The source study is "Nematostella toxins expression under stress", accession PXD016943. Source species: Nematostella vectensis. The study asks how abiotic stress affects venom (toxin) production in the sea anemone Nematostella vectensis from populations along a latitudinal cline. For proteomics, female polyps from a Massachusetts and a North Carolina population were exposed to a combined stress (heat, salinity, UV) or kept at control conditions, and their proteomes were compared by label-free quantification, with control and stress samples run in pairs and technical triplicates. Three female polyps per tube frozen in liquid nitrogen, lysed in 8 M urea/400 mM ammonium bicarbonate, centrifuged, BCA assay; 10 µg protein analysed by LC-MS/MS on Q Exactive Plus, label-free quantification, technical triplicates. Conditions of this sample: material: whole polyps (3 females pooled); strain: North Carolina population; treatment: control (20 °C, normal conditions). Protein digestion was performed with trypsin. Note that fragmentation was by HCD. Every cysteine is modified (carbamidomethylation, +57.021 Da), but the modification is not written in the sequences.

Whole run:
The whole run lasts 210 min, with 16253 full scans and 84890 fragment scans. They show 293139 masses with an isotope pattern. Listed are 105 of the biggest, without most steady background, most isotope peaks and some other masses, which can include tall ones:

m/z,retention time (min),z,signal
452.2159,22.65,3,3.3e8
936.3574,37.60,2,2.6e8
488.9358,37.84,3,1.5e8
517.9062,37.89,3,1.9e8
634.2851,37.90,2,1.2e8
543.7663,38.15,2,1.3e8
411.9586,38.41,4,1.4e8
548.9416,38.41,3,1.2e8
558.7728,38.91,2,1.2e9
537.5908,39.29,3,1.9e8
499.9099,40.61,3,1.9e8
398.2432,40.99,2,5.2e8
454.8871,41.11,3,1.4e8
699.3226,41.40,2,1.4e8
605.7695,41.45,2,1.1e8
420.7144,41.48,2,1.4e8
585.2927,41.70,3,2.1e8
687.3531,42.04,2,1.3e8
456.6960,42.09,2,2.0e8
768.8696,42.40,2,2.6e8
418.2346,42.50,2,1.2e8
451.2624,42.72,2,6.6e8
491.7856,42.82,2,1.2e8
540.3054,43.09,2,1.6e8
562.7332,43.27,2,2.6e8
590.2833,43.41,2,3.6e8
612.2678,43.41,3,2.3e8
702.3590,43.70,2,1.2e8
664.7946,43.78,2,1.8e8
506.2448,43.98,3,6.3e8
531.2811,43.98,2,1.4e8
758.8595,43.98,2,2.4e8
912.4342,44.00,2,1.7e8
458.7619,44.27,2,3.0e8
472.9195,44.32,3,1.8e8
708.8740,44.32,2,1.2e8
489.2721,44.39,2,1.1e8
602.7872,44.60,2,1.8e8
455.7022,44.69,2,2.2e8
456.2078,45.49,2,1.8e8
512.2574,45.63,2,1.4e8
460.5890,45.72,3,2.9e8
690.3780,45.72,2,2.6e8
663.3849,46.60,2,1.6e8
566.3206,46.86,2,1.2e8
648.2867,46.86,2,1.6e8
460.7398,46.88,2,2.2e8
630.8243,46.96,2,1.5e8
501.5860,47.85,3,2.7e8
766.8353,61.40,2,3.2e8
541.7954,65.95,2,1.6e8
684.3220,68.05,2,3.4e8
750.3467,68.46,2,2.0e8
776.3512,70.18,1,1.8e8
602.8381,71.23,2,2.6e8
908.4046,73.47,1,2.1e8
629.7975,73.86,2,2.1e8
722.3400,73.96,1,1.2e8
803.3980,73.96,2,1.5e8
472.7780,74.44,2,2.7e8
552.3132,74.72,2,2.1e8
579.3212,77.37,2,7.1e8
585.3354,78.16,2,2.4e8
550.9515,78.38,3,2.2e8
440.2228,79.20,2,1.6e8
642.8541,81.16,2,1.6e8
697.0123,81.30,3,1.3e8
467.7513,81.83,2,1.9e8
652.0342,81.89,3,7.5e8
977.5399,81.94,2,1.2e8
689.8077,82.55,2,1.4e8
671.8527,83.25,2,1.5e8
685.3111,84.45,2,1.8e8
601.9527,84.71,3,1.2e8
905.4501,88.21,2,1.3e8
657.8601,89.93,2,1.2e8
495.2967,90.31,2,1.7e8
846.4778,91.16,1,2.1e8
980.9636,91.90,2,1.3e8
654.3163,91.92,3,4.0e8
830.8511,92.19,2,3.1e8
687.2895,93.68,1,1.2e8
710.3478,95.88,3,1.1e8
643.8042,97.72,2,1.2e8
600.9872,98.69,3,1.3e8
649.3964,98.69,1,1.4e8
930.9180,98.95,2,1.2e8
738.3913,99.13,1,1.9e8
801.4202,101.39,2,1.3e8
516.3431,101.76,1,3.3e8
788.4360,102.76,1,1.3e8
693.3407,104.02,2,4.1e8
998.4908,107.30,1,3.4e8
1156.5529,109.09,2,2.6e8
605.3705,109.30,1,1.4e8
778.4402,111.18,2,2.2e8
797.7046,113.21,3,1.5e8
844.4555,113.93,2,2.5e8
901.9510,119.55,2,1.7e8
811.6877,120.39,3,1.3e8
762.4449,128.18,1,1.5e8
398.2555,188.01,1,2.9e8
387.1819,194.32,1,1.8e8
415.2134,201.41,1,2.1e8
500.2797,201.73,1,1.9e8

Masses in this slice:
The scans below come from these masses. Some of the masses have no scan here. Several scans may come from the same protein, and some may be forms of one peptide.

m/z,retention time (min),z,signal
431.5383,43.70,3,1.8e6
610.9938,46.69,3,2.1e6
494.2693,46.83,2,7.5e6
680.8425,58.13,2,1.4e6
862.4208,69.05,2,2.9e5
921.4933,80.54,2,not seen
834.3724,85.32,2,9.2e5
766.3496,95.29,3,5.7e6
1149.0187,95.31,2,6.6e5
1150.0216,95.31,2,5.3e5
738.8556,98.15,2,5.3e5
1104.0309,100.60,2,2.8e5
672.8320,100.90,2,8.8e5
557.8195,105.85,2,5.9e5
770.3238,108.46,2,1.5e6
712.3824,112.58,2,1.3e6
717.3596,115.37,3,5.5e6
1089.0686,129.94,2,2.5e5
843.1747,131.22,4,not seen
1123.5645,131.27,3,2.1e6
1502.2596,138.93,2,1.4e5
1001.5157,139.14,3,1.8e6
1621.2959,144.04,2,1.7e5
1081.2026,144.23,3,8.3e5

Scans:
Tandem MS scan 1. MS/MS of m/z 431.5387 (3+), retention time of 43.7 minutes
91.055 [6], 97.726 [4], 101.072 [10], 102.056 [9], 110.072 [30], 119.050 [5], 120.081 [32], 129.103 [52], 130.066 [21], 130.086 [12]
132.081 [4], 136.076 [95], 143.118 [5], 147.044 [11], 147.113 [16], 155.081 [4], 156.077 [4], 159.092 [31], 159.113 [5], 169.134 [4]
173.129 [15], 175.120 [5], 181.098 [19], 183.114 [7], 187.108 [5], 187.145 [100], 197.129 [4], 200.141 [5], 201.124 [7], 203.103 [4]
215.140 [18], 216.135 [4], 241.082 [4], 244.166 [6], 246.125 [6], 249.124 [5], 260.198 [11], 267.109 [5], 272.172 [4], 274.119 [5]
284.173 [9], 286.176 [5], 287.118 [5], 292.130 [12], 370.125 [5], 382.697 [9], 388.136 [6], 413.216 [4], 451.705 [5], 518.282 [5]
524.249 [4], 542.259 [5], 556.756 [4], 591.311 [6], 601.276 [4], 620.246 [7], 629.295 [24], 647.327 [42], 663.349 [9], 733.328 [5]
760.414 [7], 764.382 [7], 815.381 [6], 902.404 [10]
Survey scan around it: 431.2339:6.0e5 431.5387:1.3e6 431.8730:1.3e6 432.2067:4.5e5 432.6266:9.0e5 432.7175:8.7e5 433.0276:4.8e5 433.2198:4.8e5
Rank 1: YQVSWSEEHK
Estimated confidence: 0.99
Alternatives: none
Source protein: Translocon-associated protein subunit delta (NEMVEDRAFT_v1g237405, A7SP86)
Explained peaks: 101.072 imm Q | 102.056 imm E | 110.072 imm H | 129.103 y1-H2O | 130.086 y1-NH3 | 136.076 imm Y | 147.113 y1 | 159.092 imm W | 274.119 b2-H2O | 284.173 y2 | 292.130 b2 | 413.216 y3 | 451.705 y7²⁺ | 524.249 y4-H2O | 542.259 y4 | 556.756 y9-NH3²⁺ | 629.295 y5 | 733.328 b6-H2O | 902.404 y7

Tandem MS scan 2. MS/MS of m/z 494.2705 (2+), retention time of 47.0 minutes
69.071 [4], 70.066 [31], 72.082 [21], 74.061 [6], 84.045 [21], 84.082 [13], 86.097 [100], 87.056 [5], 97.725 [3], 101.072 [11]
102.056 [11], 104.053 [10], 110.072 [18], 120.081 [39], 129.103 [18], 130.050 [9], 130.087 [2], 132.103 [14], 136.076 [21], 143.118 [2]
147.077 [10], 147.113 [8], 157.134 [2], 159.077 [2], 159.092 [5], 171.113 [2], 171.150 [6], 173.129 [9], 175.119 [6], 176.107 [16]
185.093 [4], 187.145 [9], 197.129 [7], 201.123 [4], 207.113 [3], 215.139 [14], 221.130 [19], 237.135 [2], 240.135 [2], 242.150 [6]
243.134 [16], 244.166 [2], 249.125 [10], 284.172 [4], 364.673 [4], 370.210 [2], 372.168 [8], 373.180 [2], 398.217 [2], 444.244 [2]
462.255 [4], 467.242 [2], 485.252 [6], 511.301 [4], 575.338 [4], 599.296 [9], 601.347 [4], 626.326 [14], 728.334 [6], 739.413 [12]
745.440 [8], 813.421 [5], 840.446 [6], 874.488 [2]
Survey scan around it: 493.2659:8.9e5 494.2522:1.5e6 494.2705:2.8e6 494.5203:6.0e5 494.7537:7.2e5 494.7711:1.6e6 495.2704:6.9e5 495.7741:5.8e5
Rank 1: FTIDINHK
Estimated confidence: 0.98
Alternatives: none
Source protein: Translocon-associated protein subunit delta (NEMVEDRAFT_v1g237405, A7SP86)
Explained peaks: 74.061 imm T | 84.082 imm K-NH3 | 86.097 imm L/I | 87.056 imm N | 110.072 imm H | 120.081 imm F | 129.103 y1-H2O | 130.087 y1-NH3 | 147.113 y1 | 221.130 a2 | 249.125 b2 | 284.172 y2 | 370.210 y6²⁺ | 398.217 y3 | 511.301 y4 | 626.326 y5 | 739.413 y6

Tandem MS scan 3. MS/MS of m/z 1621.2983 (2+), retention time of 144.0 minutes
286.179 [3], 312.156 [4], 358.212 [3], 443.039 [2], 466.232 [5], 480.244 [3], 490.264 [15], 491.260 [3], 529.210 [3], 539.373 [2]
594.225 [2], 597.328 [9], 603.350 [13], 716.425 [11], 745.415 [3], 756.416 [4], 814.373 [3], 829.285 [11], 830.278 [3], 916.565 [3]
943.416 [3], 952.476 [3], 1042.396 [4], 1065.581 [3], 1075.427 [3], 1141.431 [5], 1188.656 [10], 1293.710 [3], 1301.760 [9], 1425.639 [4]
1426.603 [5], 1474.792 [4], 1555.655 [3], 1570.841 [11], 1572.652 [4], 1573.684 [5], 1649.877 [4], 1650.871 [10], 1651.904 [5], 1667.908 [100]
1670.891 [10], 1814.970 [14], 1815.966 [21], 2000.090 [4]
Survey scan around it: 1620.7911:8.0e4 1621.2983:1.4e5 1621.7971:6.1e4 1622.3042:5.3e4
Rank 1: AFDDYGCPDVTALFPPGDIGGASSLIINQTK isolated at M+2
Estimated confidence: 0.90
Alternatives: none
Source protein: Uncharacterized protein (NEMVEDRAFT_v1g206996, A7S577)
Explained peaks: 286.179 internal TAL | 312.156 internal PDV | 358.212 y3-H2O | 480.244 internal PPGDI | 490.264 y4 | 594.225 b5-H2O | 597.328 internal PDVTAL | 603.350 y5 | 716.425 y6 | 829.285 b7 | 1188.656 y12 | 1301.760 y13 | 1570.841 y16 | 1572.652 b14 | 1649.877 y17-H2O | 1650.871 y17-NH3 | 1667.908 y17 | 1814.970 y18 | 1815.966 y18 isotope

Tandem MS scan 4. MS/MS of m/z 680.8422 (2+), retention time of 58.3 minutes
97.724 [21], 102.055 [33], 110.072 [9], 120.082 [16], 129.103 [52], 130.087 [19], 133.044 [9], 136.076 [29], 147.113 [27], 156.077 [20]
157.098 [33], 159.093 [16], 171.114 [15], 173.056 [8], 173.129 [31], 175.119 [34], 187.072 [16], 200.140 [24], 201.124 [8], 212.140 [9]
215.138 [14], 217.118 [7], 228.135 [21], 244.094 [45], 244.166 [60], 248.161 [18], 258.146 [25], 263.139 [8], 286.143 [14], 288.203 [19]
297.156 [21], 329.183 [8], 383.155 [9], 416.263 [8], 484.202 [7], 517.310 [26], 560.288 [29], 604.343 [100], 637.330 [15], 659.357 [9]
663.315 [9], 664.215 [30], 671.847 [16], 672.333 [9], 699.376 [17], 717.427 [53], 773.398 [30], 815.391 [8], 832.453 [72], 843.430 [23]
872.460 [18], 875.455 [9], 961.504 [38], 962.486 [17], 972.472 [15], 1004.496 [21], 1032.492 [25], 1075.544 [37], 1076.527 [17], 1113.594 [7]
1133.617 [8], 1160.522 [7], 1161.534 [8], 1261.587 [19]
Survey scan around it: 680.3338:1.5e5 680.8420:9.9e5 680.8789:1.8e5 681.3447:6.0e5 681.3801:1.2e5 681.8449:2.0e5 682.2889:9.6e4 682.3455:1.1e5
Rank 1: VGENEDLSTQLR
Estimated confidence: 0.99
Alternatives: none
Source protein: Peptidase S1 domain-containing protein (NEMVEDRAFT_v1g85993, A7RLC0)
Explained peaks: 102.055 imm E | 129.103 a2 | 157.098 b2 | 175.119 y1 | 258.146 a3 | 286.143 b3 | 288.203 y2 | 383.155 b4-NH3 | 416.263 y3 | 517.310 y4 | 604.343 y5 | 672.333 prec-NH3²⁺ | 717.427 y6 | 832.453 y7 | 961.504 y8 | 1075.544 y9

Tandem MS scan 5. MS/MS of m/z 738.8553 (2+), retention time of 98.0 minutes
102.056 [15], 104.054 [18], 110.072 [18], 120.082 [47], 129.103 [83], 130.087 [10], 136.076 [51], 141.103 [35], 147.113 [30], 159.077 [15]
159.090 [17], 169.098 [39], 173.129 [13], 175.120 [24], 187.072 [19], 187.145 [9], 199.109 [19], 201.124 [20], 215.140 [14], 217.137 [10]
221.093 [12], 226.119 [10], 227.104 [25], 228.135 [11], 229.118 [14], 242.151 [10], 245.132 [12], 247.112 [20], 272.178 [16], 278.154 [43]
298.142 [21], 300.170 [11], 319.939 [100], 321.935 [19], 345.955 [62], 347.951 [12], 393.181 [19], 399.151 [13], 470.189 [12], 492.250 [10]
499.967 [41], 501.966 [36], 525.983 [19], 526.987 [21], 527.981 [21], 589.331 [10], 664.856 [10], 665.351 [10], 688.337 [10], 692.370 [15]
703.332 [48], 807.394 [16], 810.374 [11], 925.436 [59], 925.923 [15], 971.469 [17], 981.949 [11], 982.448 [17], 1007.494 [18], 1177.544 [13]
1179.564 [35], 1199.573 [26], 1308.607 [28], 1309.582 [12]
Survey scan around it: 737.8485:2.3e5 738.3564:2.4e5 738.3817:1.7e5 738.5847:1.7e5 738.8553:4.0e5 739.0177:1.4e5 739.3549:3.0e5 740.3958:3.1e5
Rank 1: APEGDSLDSLVDMK
Estimated confidence: 0.99
Alternatives: none
Source protein: Beta-chimaerin (NEMVEDRAFT_v1g101727, A7S254)
Explained peaks: 102.056 imm E | 104.054 imm M | 129.103 y1-H2O | 130.087 y1-NH3 | 141.103 a2 | 147.113 y1 | 169.098 b2 | 278.154 y2 | 298.142 b3 | 393.181 y3 | 399.151 internal PEGD | 470.189 b5 | 492.250 y4 | 692.370 y6 | 703.332 y13²⁺ | 807.394 y7 | 1179.564 y11 | 1308.607 y12

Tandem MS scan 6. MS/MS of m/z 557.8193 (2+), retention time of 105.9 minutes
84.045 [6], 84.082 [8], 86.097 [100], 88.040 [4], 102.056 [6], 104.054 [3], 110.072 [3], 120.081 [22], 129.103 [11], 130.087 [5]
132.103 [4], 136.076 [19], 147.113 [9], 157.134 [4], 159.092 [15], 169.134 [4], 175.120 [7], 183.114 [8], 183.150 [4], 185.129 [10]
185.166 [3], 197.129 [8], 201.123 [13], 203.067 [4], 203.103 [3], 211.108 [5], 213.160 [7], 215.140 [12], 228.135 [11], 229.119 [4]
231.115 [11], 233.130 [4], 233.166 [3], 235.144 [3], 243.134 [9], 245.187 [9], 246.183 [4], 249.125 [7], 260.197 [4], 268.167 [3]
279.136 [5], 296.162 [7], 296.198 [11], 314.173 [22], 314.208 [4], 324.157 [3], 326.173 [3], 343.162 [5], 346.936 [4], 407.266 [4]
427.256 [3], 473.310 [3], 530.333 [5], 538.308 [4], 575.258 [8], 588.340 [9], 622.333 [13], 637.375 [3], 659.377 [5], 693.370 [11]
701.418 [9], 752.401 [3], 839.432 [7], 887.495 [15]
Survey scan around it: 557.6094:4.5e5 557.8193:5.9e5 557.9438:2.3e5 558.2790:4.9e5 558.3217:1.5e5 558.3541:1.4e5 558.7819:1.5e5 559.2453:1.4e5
Rank 1: LNWIDNIVK
Estimated confidence: 0.99
Alternatives: none
Source protein: Peptidase S1 domain-containing protein (NEMVEDRAFT_v1g85993, A7RLC0)
Explained peaks: 84.082 imm K-NH3 | 86.097 imm L/I | 88.040 imm D | 129.103 y1-H2O | 130.087 y1-NH3 | 147.113 y1 | 159.092 imm W | 211.108 b2-NH3 | 228.135 b2 | 246.183 y2 | 343.162 internal IDN | 473.310 y4 | 588.340 y5 | 701.418 y6 | 887.495 y7

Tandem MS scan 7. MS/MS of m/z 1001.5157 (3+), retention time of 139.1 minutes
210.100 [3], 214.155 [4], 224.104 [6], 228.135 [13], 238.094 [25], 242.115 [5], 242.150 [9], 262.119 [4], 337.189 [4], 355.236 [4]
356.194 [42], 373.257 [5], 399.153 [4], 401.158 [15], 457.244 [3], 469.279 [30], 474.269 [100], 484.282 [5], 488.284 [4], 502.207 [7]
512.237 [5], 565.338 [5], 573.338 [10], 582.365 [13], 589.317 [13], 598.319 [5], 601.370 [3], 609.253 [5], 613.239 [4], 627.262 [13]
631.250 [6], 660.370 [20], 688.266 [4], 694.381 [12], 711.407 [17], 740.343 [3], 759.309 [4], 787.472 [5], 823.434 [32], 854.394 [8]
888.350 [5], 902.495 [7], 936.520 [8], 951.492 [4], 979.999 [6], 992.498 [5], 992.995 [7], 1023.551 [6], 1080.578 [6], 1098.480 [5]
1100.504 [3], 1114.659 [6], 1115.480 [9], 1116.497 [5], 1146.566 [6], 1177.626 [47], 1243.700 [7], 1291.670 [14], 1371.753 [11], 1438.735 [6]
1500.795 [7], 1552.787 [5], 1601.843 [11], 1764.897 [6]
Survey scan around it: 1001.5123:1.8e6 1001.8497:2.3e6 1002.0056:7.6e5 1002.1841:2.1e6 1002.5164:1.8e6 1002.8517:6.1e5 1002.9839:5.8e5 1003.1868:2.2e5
Rank 1: NIQILEPGDELDLNFNPGSIYSVPTTR
Estimated confidence: 0.99
Alternatives: none
Source protein: Uncharacterized protein (NEMVEDRAFT_v1g206996, A7S577)
Explained peaks: 214.155 internal IQ-CO | 224.104 internal PGS-H2O | 228.135 b2 | 242.115 internal PGS | 242.150 internal IQ | 262.119 internal NF | 355.236 internal IQI | 356.194 b3 | 399.153 internal EPGD | 457.244 y4-NH3 | 469.279 b4 | 474.269 y4 | 484.282 internal QILE | 512.237 internal PGDEL | 565.338 b5-NH3 | 573.338 y5 | 582.365 b5 | 589.317 y11²⁺ | 627.262 internal PGDELD | 660.370 y6 | 694.381 b6-NH3 | 711.407 b6 | 823.434 y7 | 936.520 y8 | 1023.551 y9 | 1080.578 y10 | 1146.566 y21²⁺ | 1177.626 y11 | 1291.670 y12 | 1438.735 y13 | 1552.787 y14

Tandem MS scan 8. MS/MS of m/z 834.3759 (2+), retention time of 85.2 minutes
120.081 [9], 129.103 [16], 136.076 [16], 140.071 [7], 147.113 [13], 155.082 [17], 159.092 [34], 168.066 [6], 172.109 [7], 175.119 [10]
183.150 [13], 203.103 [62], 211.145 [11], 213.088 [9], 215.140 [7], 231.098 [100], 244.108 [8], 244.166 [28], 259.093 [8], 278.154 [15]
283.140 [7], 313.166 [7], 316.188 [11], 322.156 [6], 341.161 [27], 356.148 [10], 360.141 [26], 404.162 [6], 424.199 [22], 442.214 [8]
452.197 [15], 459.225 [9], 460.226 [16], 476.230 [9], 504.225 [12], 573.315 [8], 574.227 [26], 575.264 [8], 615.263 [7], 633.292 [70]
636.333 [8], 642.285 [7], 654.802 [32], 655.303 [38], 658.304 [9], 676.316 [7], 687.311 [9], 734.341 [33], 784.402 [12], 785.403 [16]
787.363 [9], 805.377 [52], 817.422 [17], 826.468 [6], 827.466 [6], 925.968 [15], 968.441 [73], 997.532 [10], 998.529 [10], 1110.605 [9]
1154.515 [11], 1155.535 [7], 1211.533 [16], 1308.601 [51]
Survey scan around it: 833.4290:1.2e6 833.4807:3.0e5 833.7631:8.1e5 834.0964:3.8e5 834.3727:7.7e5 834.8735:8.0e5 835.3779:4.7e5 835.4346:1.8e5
Rank 1: TEEPGWYATPEEMK
Estimated confidence: 0.99
Alternatives: none
Source protein: Uncharacterized protein (NEMVEDRAFT_v1g206996, A7S577)
Explained peaks: 129.103 y1-H2O | 136.076 imm Y | 147.113 y1 | 155.082 internal PG | 159.092 imm W | 203.103 a2 | 213.088 b2-H2O | 231.098 b2 | 244.108 internal GW | 259.093 internal EE | 278.154 y2 | 341.161 internal PGW | 356.148 internal EEP | 360.141 b3 | 504.225 internal PGWY | 575.264 internal PGWYA | 633.292 y5 | 654.802 y11²⁺ | 655.303 y11²⁺ isotope | 734.341 y6 | 787.363 y7-H2O | 805.377 y7 | 968.441 y8 | 1154.515 y9 | 1211.533 y10 | 1308.601 y11

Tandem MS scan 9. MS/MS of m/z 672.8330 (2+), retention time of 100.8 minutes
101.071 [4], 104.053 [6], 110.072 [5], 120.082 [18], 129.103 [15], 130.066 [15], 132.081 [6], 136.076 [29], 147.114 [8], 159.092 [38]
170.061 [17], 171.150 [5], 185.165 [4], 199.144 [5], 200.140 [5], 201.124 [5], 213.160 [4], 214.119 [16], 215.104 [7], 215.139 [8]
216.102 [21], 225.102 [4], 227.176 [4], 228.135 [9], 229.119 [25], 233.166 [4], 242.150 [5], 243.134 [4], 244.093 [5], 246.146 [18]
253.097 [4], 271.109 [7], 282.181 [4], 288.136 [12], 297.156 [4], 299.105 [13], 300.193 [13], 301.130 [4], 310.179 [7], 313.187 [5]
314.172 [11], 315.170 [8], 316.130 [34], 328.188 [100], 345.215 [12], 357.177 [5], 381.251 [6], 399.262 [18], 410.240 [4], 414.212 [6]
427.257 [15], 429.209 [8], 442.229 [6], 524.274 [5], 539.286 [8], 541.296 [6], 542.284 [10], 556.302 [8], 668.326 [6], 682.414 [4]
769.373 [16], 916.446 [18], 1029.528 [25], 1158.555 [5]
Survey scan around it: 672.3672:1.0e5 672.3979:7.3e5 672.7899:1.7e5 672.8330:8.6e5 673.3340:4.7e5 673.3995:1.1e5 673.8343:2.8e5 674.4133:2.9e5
Rank 1: WELFTETQYK
Estimated confidence: 0.99
Alternatives: none
Source protein: Uncharacterized protein (NEMVEDRAFT_v1g206996, A7S577)
Explained peaks: 101.071 imm Q | 120.082 imm F | 129.103 y1-H2O | 136.076 imm Y | 147.114 y1 | 159.092 imm W | 288.136 a2 | 310.179 y2 | 316.130 b2 | 429.209 b3 | 539.286 y4 | 668.326 y5 | 769.373 y6 | 916.446 y7 | 1029.528 y8 | 1158.555 y9

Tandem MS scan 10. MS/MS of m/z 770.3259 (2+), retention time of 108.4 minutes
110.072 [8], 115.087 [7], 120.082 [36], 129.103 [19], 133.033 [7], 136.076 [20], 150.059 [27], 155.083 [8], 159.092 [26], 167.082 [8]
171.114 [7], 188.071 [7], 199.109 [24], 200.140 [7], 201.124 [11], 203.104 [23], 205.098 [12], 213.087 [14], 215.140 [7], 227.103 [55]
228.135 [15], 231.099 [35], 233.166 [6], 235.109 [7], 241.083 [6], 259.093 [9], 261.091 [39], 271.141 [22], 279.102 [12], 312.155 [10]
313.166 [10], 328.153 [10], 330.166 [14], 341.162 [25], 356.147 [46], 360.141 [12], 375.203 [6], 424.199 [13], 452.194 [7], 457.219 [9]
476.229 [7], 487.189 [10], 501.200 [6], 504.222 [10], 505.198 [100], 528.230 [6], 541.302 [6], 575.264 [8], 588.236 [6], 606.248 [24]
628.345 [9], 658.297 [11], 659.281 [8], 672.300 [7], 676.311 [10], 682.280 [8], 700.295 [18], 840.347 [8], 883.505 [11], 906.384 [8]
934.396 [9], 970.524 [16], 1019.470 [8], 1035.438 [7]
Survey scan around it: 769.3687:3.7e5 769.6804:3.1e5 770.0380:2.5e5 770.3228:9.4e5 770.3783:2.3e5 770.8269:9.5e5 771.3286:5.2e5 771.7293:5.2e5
Relative to scan 8, this peptide measures about 128.10 Da lighter. Shared peaks include that scan's b2 and b3. Shifted by that mass: scan 8's y2 to 150.059 (y1 here), y5 to 505.198 (y4 here), y6 to 606.248 (y5 here), y8 to 840.347 (y7 here).
Rank 1: TEEPGWYATPEEM
Estimated confidence: 0.99
Alternatives: none
Source protein: Uncharacterized protein (NEMVEDRAFT_v1g206996, A7S577)
Explained peaks: 136.076 imm Y | 150.059 y1 | 155.083 internal PG | 159.092 imm W | 171.114 internal TP-CO | 199.109 internal TP | 203.104 a2 | 213.087 b2-H2O | 227.103 internal EP | 231.099 b2 | 235.109 internal YA | 241.083 internal EE-H2O | 259.093 internal EE | 261.091 y2-H2O | 279.102 y2 | 328.153 internal TPE | 341.162 internal PGW | 356.147 internal EEP | 360.141 b3 | 487.189 y4-H2O | 504.222 internal PGWY | 505.198 y4 | 575.264 internal PGWYA | 588.236 y5-H2O | 606.248 y5 | 672.300 a6 | 676.311 internal PGWYAT | 682.280 b6-H2O | 700.295 b6 | 840.347 y7 | 934.396 b8 | 1035.438 b9

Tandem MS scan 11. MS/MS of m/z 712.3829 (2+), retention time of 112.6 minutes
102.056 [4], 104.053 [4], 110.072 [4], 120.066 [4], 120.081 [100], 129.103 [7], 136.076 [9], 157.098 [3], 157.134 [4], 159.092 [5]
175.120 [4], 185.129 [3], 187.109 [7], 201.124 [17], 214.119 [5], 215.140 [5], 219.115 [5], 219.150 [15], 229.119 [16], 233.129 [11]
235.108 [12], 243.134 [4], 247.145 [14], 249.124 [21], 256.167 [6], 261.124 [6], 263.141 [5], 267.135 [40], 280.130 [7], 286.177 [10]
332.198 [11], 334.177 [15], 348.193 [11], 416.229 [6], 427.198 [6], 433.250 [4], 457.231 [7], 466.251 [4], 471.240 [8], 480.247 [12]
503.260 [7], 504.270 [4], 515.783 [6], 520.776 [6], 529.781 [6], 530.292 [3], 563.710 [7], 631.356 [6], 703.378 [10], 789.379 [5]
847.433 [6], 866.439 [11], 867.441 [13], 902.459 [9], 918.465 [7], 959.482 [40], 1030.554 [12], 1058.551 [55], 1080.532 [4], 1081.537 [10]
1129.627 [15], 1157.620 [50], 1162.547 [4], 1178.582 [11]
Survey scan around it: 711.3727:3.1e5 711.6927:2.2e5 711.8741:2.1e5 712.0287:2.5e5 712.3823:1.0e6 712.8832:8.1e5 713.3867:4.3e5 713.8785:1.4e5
Rank 1: SDRDLTTLGVVFT
Estimated confidence: 0.99
Alternatives: none
Source protein: Uncharacterized protein (NEMVEDRAFT_v1g206996, A7S577)
Explained peaks: 102.056 y1-H2O | 120.066 y1 | 120.081 imm F | 129.103 internal GV-CO | 157.098 internal GV | 201.124 internal DL-CO | 215.140 internal LT | 219.150 internal VF-CO | 229.119 internal DL | 247.145 internal VF | 249.124 y2-H2O | 256.167 internal GVV | 267.135 y2 | 348.193 y3-H2O | 471.240 b9-H2O²⁺ | 480.247 b9²⁺ | 520.776 b10-H2O²⁺ | 529.781 b10²⁺ | 703.378 prec-H2O²⁺ | 789.379 b7 | 902.459 b8 | 959.482 b9 | 1030.554 a10 | 1058.551 b10 | 1129.627 a11 | 1157.620 b11

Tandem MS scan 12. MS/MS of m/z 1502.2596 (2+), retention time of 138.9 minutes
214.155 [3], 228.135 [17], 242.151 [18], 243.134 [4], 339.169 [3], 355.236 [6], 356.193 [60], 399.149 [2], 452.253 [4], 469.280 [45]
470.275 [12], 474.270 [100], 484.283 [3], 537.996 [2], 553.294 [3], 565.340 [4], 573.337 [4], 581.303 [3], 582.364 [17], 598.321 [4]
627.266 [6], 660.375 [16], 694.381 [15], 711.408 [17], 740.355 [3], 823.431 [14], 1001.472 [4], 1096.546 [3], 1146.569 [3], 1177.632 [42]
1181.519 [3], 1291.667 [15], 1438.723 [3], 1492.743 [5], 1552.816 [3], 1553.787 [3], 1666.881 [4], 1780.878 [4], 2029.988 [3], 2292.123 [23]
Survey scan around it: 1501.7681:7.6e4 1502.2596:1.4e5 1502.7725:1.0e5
Rank 1: NIQILEPGDELDLNFNPGSIYSVPTTR isolated at M+1
Estimated confidence: 0.90
Alternatives: none
Source protein: Uncharacterized protein (NEMVEDRAFT_v1g206996, A7S577)
Explained peaks: 214.155 internal IQ-CO | 228.135 b2 | 242.151 internal IQ | 243.134 internal LE | 339.169 b3-NH3 | 355.236 internal IQI | 356.193 b3 | 452.253 b4-NH3 | 469.280 b4 | 474.270 y4 | 565.340 b5-NH3 | 573.337 y5 | 582.364 b5 | 627.266 internal PGDELD | 660.375 y6 | 694.381 b6-NH3 | 711.408 b6 | 823.431 y7 | 1146.569 y21²⁺ | 1177.632 y11 | 1291.667 y12 | 1438.723 y13 | 1492.743 prec-H2O²⁺ | 1780.878 y16 | 2292.123 y21

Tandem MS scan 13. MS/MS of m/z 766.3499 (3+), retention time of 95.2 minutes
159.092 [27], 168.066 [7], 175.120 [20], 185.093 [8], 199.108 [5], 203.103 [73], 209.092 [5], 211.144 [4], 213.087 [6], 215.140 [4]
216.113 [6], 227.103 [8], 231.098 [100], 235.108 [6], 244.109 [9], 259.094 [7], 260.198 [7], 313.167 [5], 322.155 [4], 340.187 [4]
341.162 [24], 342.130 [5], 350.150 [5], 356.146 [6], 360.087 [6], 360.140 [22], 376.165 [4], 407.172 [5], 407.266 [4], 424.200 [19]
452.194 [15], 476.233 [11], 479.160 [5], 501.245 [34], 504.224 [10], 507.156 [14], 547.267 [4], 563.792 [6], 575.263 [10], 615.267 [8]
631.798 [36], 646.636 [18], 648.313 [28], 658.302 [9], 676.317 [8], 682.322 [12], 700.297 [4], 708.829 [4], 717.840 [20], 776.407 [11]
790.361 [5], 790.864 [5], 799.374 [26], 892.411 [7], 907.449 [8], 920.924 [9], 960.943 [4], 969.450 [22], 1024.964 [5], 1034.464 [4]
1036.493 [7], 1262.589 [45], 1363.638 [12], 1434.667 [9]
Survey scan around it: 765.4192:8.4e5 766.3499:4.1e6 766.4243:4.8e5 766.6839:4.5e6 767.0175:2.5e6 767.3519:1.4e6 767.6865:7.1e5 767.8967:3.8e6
Against scan 8, this peptide measures about 629.29 Da heavier. Recurring here: scan 8's b2 and b3. Moved by the same mass: that scan's y1 to 776.407 (y6 here), y2 to 907.449 (y7 here), y5 to 1262.589 (y10 here), y6 to 1363.638 (y11 here), y7 to 1434.667 (y12 here).
Rank 1: TEEPGWYATPEEMKFPNDR
Estimated confidence: 0.99
Alternatives: none
Source protein: Uncharacterized protein (NEMVEDRAFT_v1g206996, A7S577)
Explained peaks: 159.092 imm W | 175.120 y1 | 199.108 internal TP | 203.103 a2 | 209.092 internal EP-H2O | 213.087 b2-H2O | 216.113 internal GW-CO | 227.103 internal EP | 231.098 b2 | 235.108 internal YA | 244.109 internal GW | 259.094 internal EE | 322.155 internal WY-CO | 341.162 internal PGW | 342.130 b3-H2O | 350.150 internal WY | 356.146 internal EEP | 360.140 b3 | 407.172 internal GWY | 501.245 y4 | 504.224 internal PGWY | 575.263 internal PGWYA | 631.798 y10²⁺ | 646.636 y16³⁺ | 648.313 y5 | 676.317 internal PGWYAT | 682.322 y11²⁺ | 700.297 b6 | 708.829 y12-H2O²⁺ | 717.840 y12²⁺ | 776.407 y6 | 790.361 y13-H2O²⁺ | 790.864 y13-NH3²⁺ | 799.374 y13²⁺ | 892.411 y14²⁺ | 907.449 y7 | 920.924 y15²⁺ | 960.943 y16-NH3²⁺ | 969.450 y16²⁺ | 1024.964 y17-H2O²⁺ | 1036.493 y8 | 1262.589 y10 | 1363.638 y11 | 1434.667 y12

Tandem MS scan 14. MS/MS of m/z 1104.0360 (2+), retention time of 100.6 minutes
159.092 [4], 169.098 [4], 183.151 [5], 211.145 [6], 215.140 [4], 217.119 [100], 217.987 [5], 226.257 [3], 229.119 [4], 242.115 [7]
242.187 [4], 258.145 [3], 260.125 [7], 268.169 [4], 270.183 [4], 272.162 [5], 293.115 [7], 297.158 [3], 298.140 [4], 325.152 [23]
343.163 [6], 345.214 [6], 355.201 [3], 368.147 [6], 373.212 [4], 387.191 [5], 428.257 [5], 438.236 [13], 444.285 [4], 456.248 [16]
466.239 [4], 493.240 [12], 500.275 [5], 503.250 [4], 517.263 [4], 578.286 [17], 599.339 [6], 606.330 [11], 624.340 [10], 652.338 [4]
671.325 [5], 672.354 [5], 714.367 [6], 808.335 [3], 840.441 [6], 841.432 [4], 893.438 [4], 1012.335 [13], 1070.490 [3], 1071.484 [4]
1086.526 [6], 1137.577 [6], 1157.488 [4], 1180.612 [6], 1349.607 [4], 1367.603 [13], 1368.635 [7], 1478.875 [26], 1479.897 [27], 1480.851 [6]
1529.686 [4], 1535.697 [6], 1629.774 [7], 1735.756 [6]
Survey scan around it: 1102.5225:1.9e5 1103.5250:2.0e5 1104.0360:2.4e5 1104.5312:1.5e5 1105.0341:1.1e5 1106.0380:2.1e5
Rank 1: GLQGLQNDDEPEAPAPSGTIPT
Estimated confidence: 0.60
Alternatives: none of these (confidence 0.40)
Source protein: AAA+ ATPase domain-containing protein (NEMVEDRAFT_v1g107005, A7S706), if the peptide is right
Explained peaks: 217.119 y2 | 242.115 internal PSG | 272.162 internal GTI | 298.140 internal PEA | 343.163 internal PSGT | 456.248 internal PSGTI | 672.354 y7 | 840.441 y9 | 1137.577 y12 | 1349.607 b13-H2O | 1367.603 b13 | 1535.697 b15

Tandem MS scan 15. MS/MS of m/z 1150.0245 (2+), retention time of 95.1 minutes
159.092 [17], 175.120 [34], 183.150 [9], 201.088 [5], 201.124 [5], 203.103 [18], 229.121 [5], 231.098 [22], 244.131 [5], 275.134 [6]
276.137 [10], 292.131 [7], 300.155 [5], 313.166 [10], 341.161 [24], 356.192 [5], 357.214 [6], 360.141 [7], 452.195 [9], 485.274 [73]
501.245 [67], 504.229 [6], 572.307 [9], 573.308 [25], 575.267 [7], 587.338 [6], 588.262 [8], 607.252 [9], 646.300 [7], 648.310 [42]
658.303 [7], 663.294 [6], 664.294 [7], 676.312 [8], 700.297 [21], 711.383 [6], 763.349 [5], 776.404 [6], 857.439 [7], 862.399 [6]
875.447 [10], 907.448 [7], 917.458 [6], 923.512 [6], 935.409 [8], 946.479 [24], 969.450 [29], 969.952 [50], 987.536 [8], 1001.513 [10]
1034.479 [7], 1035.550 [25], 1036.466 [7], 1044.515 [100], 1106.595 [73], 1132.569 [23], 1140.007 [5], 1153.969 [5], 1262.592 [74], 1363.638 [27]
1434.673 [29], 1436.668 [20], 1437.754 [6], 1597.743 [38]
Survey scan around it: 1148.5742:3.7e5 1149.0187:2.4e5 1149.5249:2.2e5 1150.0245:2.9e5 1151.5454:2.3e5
Rank 1: TEEPGWYATPEEMKFPNDR isolated at M+2
Estimated confidence: 0.99
Alternatives: none
Source protein: Uncharacterized protein (NEMVEDRAFT_v1g206996, A7S577)
Explained peaks: 159.092 imm W | 175.120 y1 | 203.103 a2 | 231.098 b2 | 341.161 internal PGW | 360.141 b3 | 501.245 y4 | 504.229 internal PGWY | 575.267 internal PGWYA | 648.310 y5 | 676.312 internal PGWYAT | 700.297 b6 | 776.404 y6 | 907.448 y7 | 969.450 y16²⁺ | 969.952 y16²⁺ isotope | 1140.007 prec-H2O²⁺ | 1262.592 y10 | 1363.638 y11 | 1434.673 y12 | 1597.743 y13

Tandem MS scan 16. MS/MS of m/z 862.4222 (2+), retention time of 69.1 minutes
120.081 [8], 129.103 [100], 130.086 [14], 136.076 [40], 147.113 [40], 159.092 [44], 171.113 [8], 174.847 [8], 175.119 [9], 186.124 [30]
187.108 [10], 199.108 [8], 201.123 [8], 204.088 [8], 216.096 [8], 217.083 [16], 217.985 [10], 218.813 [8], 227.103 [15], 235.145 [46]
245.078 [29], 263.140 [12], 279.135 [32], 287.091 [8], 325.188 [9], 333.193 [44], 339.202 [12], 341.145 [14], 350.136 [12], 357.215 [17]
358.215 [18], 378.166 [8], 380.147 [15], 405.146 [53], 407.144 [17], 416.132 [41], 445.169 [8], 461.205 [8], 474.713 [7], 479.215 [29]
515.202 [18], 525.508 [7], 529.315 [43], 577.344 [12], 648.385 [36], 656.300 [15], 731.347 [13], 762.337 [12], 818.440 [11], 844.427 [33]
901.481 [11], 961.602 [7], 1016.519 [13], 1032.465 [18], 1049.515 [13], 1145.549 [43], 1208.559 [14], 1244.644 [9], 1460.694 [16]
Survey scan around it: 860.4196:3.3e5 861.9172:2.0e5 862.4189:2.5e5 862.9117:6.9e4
Rank 1: VYDTVEDDKEPVWK isolated at M+1
Estimated confidence: 0.99
Alternatives: none
Source protein: Beta-chimaerin (NEMVEDRAFT_v1g101727, A7S254)
Explained peaks: 129.103 y1-H2O | 130.086 y1-NH3 | 136.076 imm Y | 147.113 y1 | 159.092 imm W | 235.145 a2 | 263.140 b2 | 333.193 y2 | 378.166 b3 | 380.147 internal YDT | 461.205 b4-H2O | 479.215 b4 | 529.315 y4 | 901.481 y7 | 1145.549 y9 | 1460.694 y12

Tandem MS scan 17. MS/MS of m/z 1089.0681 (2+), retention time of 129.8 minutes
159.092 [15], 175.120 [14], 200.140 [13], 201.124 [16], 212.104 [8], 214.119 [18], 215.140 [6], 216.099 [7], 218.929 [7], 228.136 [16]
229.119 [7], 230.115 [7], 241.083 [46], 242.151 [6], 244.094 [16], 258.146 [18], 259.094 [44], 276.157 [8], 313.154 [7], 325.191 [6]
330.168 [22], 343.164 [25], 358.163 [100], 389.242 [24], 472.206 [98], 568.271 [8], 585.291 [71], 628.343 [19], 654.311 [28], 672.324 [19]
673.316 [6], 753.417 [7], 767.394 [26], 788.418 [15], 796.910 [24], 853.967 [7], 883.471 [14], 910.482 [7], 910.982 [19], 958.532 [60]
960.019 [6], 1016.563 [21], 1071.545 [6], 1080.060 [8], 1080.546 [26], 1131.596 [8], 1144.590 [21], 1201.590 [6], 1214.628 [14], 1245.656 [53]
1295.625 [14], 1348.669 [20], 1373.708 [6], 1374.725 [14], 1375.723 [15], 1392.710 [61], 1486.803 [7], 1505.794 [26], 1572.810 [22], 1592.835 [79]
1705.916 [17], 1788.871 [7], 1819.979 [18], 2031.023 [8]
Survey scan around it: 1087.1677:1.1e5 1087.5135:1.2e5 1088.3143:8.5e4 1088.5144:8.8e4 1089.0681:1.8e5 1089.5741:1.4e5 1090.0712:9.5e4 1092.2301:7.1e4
Rank 1: (+42.01)-SEVNISLFTADGLRQDLEK
Estimated confidence: 0.99
Alternatives: none
Source protein: Uncharacterized protein (NEMVEDRAFT_v1g206996, A7S577)
Explained peaks: 200.140 internal NI-CO | 201.124 internal IS | 214.119 internal VN | 216.099 internal QD-CO | 228.136 internal NI | 229.119 internal EV | 241.083 b2-H2O | 244.094 internal QD | 258.146 y2-H2O | 259.094 b2 | 276.157 y2 | 330.168 a3 | 343.164 internal EVN | 358.163 b3 | 389.242 y3 | 472.206 b4 | 568.271 b5-NH3 | 585.291 b5 | 654.311 b6-H2O | 672.324 b6 | 767.394 b7-H2O | 788.418 y6 | 796.910 y14²⁺ | 910.482 y16²⁺ | 958.532 y8 | 960.019 y17²⁺ | 1080.060 prec-H2O²⁺ | 1080.546 prec-NH3²⁺ | 1144.590 y10 | 1201.590 b11-H2O | 1245.656 y11 | 1374.725 y12-H2O | 1375.723 y12-H2O isotope | 1392.710 y12 | 1505.794 y13 | 1592.835 y14 | 1705.916 y15 | 1788.871 b16 | 1819.979 y16 | 2031.023 b18

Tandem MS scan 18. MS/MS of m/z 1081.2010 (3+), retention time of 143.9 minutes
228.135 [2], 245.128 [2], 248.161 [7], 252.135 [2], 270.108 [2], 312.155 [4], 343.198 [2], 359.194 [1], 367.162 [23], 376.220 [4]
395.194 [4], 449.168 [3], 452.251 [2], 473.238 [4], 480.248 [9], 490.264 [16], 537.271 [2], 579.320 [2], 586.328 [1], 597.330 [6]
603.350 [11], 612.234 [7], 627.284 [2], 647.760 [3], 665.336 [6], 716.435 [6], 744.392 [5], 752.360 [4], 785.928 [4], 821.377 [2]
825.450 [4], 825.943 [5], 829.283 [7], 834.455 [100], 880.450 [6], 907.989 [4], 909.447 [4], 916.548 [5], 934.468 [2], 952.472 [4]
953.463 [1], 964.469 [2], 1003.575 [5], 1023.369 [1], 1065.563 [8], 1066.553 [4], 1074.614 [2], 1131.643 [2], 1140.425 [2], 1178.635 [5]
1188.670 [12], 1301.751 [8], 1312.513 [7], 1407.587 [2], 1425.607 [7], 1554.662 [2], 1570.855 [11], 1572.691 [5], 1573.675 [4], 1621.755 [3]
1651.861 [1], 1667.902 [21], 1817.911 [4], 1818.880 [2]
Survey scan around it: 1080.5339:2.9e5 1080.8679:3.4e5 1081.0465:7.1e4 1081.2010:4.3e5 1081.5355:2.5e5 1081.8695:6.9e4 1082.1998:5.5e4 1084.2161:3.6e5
Rank 1: AFDDYGCPDVTALFPPGDIGGASSLIINQTK isolated at M+2
Estimated confidence: 0.99
Alternatives: none
Source protein: Uncharacterized protein (NEMVEDRAFT_v1g206996, A7S577)
Explained peaks: 228.135 internal IN | 245.128 internal FP | 248.161 y2 | 252.135 internal PPG | 270.108 internal PGD | 312.155 internal PDV | 359.194 y3-NH3 | 367.162 internal PPGD | 376.220 y3 | 449.168 b4 | 473.238 y4-NH3 | 480.248 internal PPGDI | 490.264 y4 | 537.271 internal PPGDIG | 586.328 y5-NH3 | 597.330 internal PDVTAL | 603.350 y5 | 612.234 b5 | 716.435 y6 | 785.928 y16²⁺ | 825.450 y17-H2O²⁺ | 825.943 y17-NH3²⁺ | 829.283 b7 | 834.455 y17²⁺ | 907.989 y18²⁺ | 916.548 y8 | 1003.575 y9 | 1023.369 b9-H2O | 1074.614 y10 | 1131.643 y11 | 1140.425 b10 | 1188.670 y12 | 1301.751 y13 | 1312.513 b12 | 1407.587 b13-H2O | 1425.607 b13 | 1554.662 b14-H2O | 1570.855 y16 | 1572.691 b14 | 1667.902 y17

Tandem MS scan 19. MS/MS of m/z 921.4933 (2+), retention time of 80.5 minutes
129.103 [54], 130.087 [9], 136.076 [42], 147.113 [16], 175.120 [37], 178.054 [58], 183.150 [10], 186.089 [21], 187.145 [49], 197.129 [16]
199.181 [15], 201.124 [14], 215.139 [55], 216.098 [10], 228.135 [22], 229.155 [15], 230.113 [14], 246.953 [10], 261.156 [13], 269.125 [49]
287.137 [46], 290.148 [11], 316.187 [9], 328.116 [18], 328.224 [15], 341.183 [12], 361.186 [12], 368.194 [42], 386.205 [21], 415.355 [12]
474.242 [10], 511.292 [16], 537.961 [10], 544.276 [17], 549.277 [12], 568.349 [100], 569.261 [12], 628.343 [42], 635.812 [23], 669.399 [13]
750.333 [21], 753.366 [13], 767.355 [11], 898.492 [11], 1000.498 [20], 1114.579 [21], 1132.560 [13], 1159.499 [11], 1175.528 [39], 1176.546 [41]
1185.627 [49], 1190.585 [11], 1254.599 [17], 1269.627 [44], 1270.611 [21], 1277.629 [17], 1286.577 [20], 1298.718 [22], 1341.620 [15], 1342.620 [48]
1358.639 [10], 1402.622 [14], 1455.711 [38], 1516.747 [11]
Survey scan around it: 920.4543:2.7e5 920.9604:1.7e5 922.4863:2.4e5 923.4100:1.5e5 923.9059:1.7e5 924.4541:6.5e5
Rank 1: TSAGQVIASEAASTPPINK
Estimated confidence: 0.90
Alternatives: none
Source protein: PID domain-containing protein (NEMVEDRAFT_v1g240462, A7RT00)
Explained peaks: 129.103 y1-H2O | 130.087 y1-NH3 | 147.113 y1 | 261.156 y2 | 544.276 b6 | 549.277 y11-NH3²⁺ | 568.349 y5 | 669.399 y6 | 898.492 y9 | 1114.579 y11 | 1185.627 y12 | 1298.718 y13

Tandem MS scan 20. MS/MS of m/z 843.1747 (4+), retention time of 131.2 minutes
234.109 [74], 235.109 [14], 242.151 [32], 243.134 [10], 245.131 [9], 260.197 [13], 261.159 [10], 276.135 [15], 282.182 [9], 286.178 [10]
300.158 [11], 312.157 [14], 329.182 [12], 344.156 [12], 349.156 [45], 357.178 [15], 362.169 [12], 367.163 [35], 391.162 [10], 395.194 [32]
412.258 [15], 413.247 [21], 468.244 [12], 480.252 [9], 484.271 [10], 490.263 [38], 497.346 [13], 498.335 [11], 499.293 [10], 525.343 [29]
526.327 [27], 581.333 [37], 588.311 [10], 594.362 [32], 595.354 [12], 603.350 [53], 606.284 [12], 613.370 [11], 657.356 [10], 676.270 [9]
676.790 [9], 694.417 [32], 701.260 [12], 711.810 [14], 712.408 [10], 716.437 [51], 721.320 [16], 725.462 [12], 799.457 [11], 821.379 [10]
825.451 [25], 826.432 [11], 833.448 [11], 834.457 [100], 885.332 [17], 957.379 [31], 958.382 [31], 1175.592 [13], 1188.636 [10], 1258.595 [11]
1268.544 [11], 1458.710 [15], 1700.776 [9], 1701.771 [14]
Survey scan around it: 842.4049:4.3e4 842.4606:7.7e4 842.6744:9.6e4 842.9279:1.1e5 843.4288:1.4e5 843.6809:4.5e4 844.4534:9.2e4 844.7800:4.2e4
Rank 1: KAFDDYGCPDVTALFPPGDIGGASSLIINQTK isolated at M+2
Estimated confidence: 0.60
Alternatives: none of these (confidence 0.40)
Source protein: Uncharacterized protein (NEMVEDRAFT_v1g206996, A7S577), if the peptide is right
Explained peaks: 286.178 internal TAL | 312.157 internal PDV | 344.156 internal NQT | 367.163 internal PPGD | 480.252 internal PPGDI | 490.263 y4 | 603.350 y5 | 676.790 b12-NH3²⁺ | 711.810 b13-H2O²⁺ | 716.437 y6 | 825.451 y17-H2O²⁺ | 834.457 y17²⁺ | 957.379 b8 | 958.382 b8 isotope | 1268.544 b11 | 1700.776 b15 | 1701.771 b15 isotope

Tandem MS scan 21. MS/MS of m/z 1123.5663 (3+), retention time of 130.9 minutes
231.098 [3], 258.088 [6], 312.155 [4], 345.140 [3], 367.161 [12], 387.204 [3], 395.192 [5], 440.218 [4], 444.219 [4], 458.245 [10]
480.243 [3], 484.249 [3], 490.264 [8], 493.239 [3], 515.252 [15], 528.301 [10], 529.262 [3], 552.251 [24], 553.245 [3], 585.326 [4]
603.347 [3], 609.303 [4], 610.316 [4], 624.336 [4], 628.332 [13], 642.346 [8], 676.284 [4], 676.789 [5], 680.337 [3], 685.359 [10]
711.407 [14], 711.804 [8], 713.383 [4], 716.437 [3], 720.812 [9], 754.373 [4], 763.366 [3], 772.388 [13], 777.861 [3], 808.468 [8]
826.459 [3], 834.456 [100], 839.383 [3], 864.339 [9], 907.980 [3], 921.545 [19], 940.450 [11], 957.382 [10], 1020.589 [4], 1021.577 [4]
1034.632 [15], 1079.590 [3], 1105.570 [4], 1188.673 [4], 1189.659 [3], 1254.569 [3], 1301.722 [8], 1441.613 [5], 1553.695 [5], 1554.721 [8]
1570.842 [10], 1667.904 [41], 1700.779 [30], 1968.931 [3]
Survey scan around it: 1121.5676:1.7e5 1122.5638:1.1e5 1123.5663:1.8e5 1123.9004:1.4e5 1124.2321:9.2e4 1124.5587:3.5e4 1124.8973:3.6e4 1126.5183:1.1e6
Rank 1: KAFDDYGCPDVTALFPPGDIGGASSLIINQTK isolated at M+1
Estimated confidence: 0.90
Alternatives: none
Source protein: Uncharacterized protein (NEMVEDRAFT_v1g206996, A7S577)
Explained peaks: 312.155 internal PDV | 367.161 internal PPGD | 440.218 internal PGDIG | 444.219 b4-H2O | 490.264 y4 | 585.326 y5-H2O | 603.347 y5 | 676.284 b12-H2O²⁺ | 676.789 b12-NH3²⁺ | 711.804 b13-H2O²⁺ | 716.437 y6 | 720.812 b13²⁺ | 834.456 y17²⁺ | 907.980 y18²⁺ | 957.382 b8 | 1188.673 y12 | 1301.722 y13 | 1553.695 b14 | 1570.842 y16 | 1667.904 y17 | 1700.779 b15

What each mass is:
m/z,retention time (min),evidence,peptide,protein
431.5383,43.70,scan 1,YQVSWSEEHK,Translocon-associated protein subunit delta (A7SP86)
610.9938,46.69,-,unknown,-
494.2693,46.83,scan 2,FTIDINHK,Translocon-associated protein subunit delta (A7SP86)
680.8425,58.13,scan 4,VGENEDLSTQLR,Peptidase S1 domain-containing protein (A7RLC0)
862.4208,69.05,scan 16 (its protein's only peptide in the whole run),VYDTVEDDKEPVWK isolated at M+1,Beta-chimaerin (A7S254) (rests on one peptide)
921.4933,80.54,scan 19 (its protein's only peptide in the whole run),TSAGQVIASEAASTPPINK,PID domain-containing protein (A7RT00) (rests on one peptide)
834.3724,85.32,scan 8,TEEPGWYATPEEMK,Uncharacterized protein (A7S577)
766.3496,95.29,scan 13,TEEPGWYATPEEMKFPNDR,Uncharacterized protein (A7S577)
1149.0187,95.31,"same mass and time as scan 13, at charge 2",TEEPGWYATPEEMKFPNDR,Uncharacterized protein (A7S577)
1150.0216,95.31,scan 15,TEEPGWYATPEEMKFPNDR isolated at M+2,Uncharacterized protein (A7S577)
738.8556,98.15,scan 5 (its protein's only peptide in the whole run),APEGDSLDSLVDMK,Beta-chimaerin (A7S254) (rests on one peptide)
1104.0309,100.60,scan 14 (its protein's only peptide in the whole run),GLQGLQNDDEPEAPAPSGTIPT (uncertain),"AAA+ ATPase domain-containing protein (A7S706), if the peptide is right (rests on one peptide)"
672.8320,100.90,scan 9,WELFTETQYK,Uncharacterized protein (A7S577)
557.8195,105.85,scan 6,LNWIDNIVK,Peptidase S1 domain-containing protein (A7RLC0)
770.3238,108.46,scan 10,TEEPGWYATPEEM,Uncharacterized protein (A7S577)
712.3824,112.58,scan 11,SDRDLTTLGVVFT,Uncharacterized protein (A7S577)
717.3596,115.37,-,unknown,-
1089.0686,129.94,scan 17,(+42.01)-SEVNISLFTADGLRQDLEK,Uncharacterized protein (A7S577)
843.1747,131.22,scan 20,KAFDDYGCPDVTALFPPGDIGGASSLIINQTK isolated at M+2 (uncertain),"Uncharacterized protein (A7S577), if the peptide is right"
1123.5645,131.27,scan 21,KAFDDYGCPDVTALFPPGDIGGASSLIINQTK isolated at M+1,Uncharacterized protein (A7S577)
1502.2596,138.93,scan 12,NIQILEPGDELDLNFNPGSIYSVPTTR isolated at M+1,Uncharacterized protein (A7S577)
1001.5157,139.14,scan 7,NIQILEPGDELDLNFNPGSIYSVPTTR,Uncharacterized protein (A7S577)
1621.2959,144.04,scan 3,AFDDYGCPDVTALFPPGDIGGASSLIINQTK isolated at M+2,Uncharacterized protein (A7S577)
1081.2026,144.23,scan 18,AFDDYGCPDVTALFPPGDIGGASSLIINQTK isolated at M+2,Uncharacterized protein (A7S577)

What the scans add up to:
- Scans 1 and 2: 2 peptides of Translocon-associated protein subunit delta (NEMVEDRAFT_v1g237405, A7SP86). These scans cover residues 84-93 and 129-136 of its 171 residues.
- Scans 3, 7, 8, 9, 10, 11, 12, 13, 15, 17, 18 and 21: 9 peptides of Uncharacterized protein (NEMVEDRAFT_v1g206996, A7S577). These scans cover residues 2-33, 61-87, 103-134, 136-145 and 150-168 of its 175 residues. Scan 20 may belong here too.
- Scans 4 and 6: 2 peptides of Peptidase S1 domain-containing protein (NEMVEDRAFT_v1g85993, A7RLC0). These scans cover residues 153-164 and 249-257 of its 259 residues.
- Scans 5 and 16: 2 peptides of Beta-chimaerin (NEMVEDRAFT_v1g101727, A7S254). These scans cover residues 1-14 and 424-437 of its 457 residues.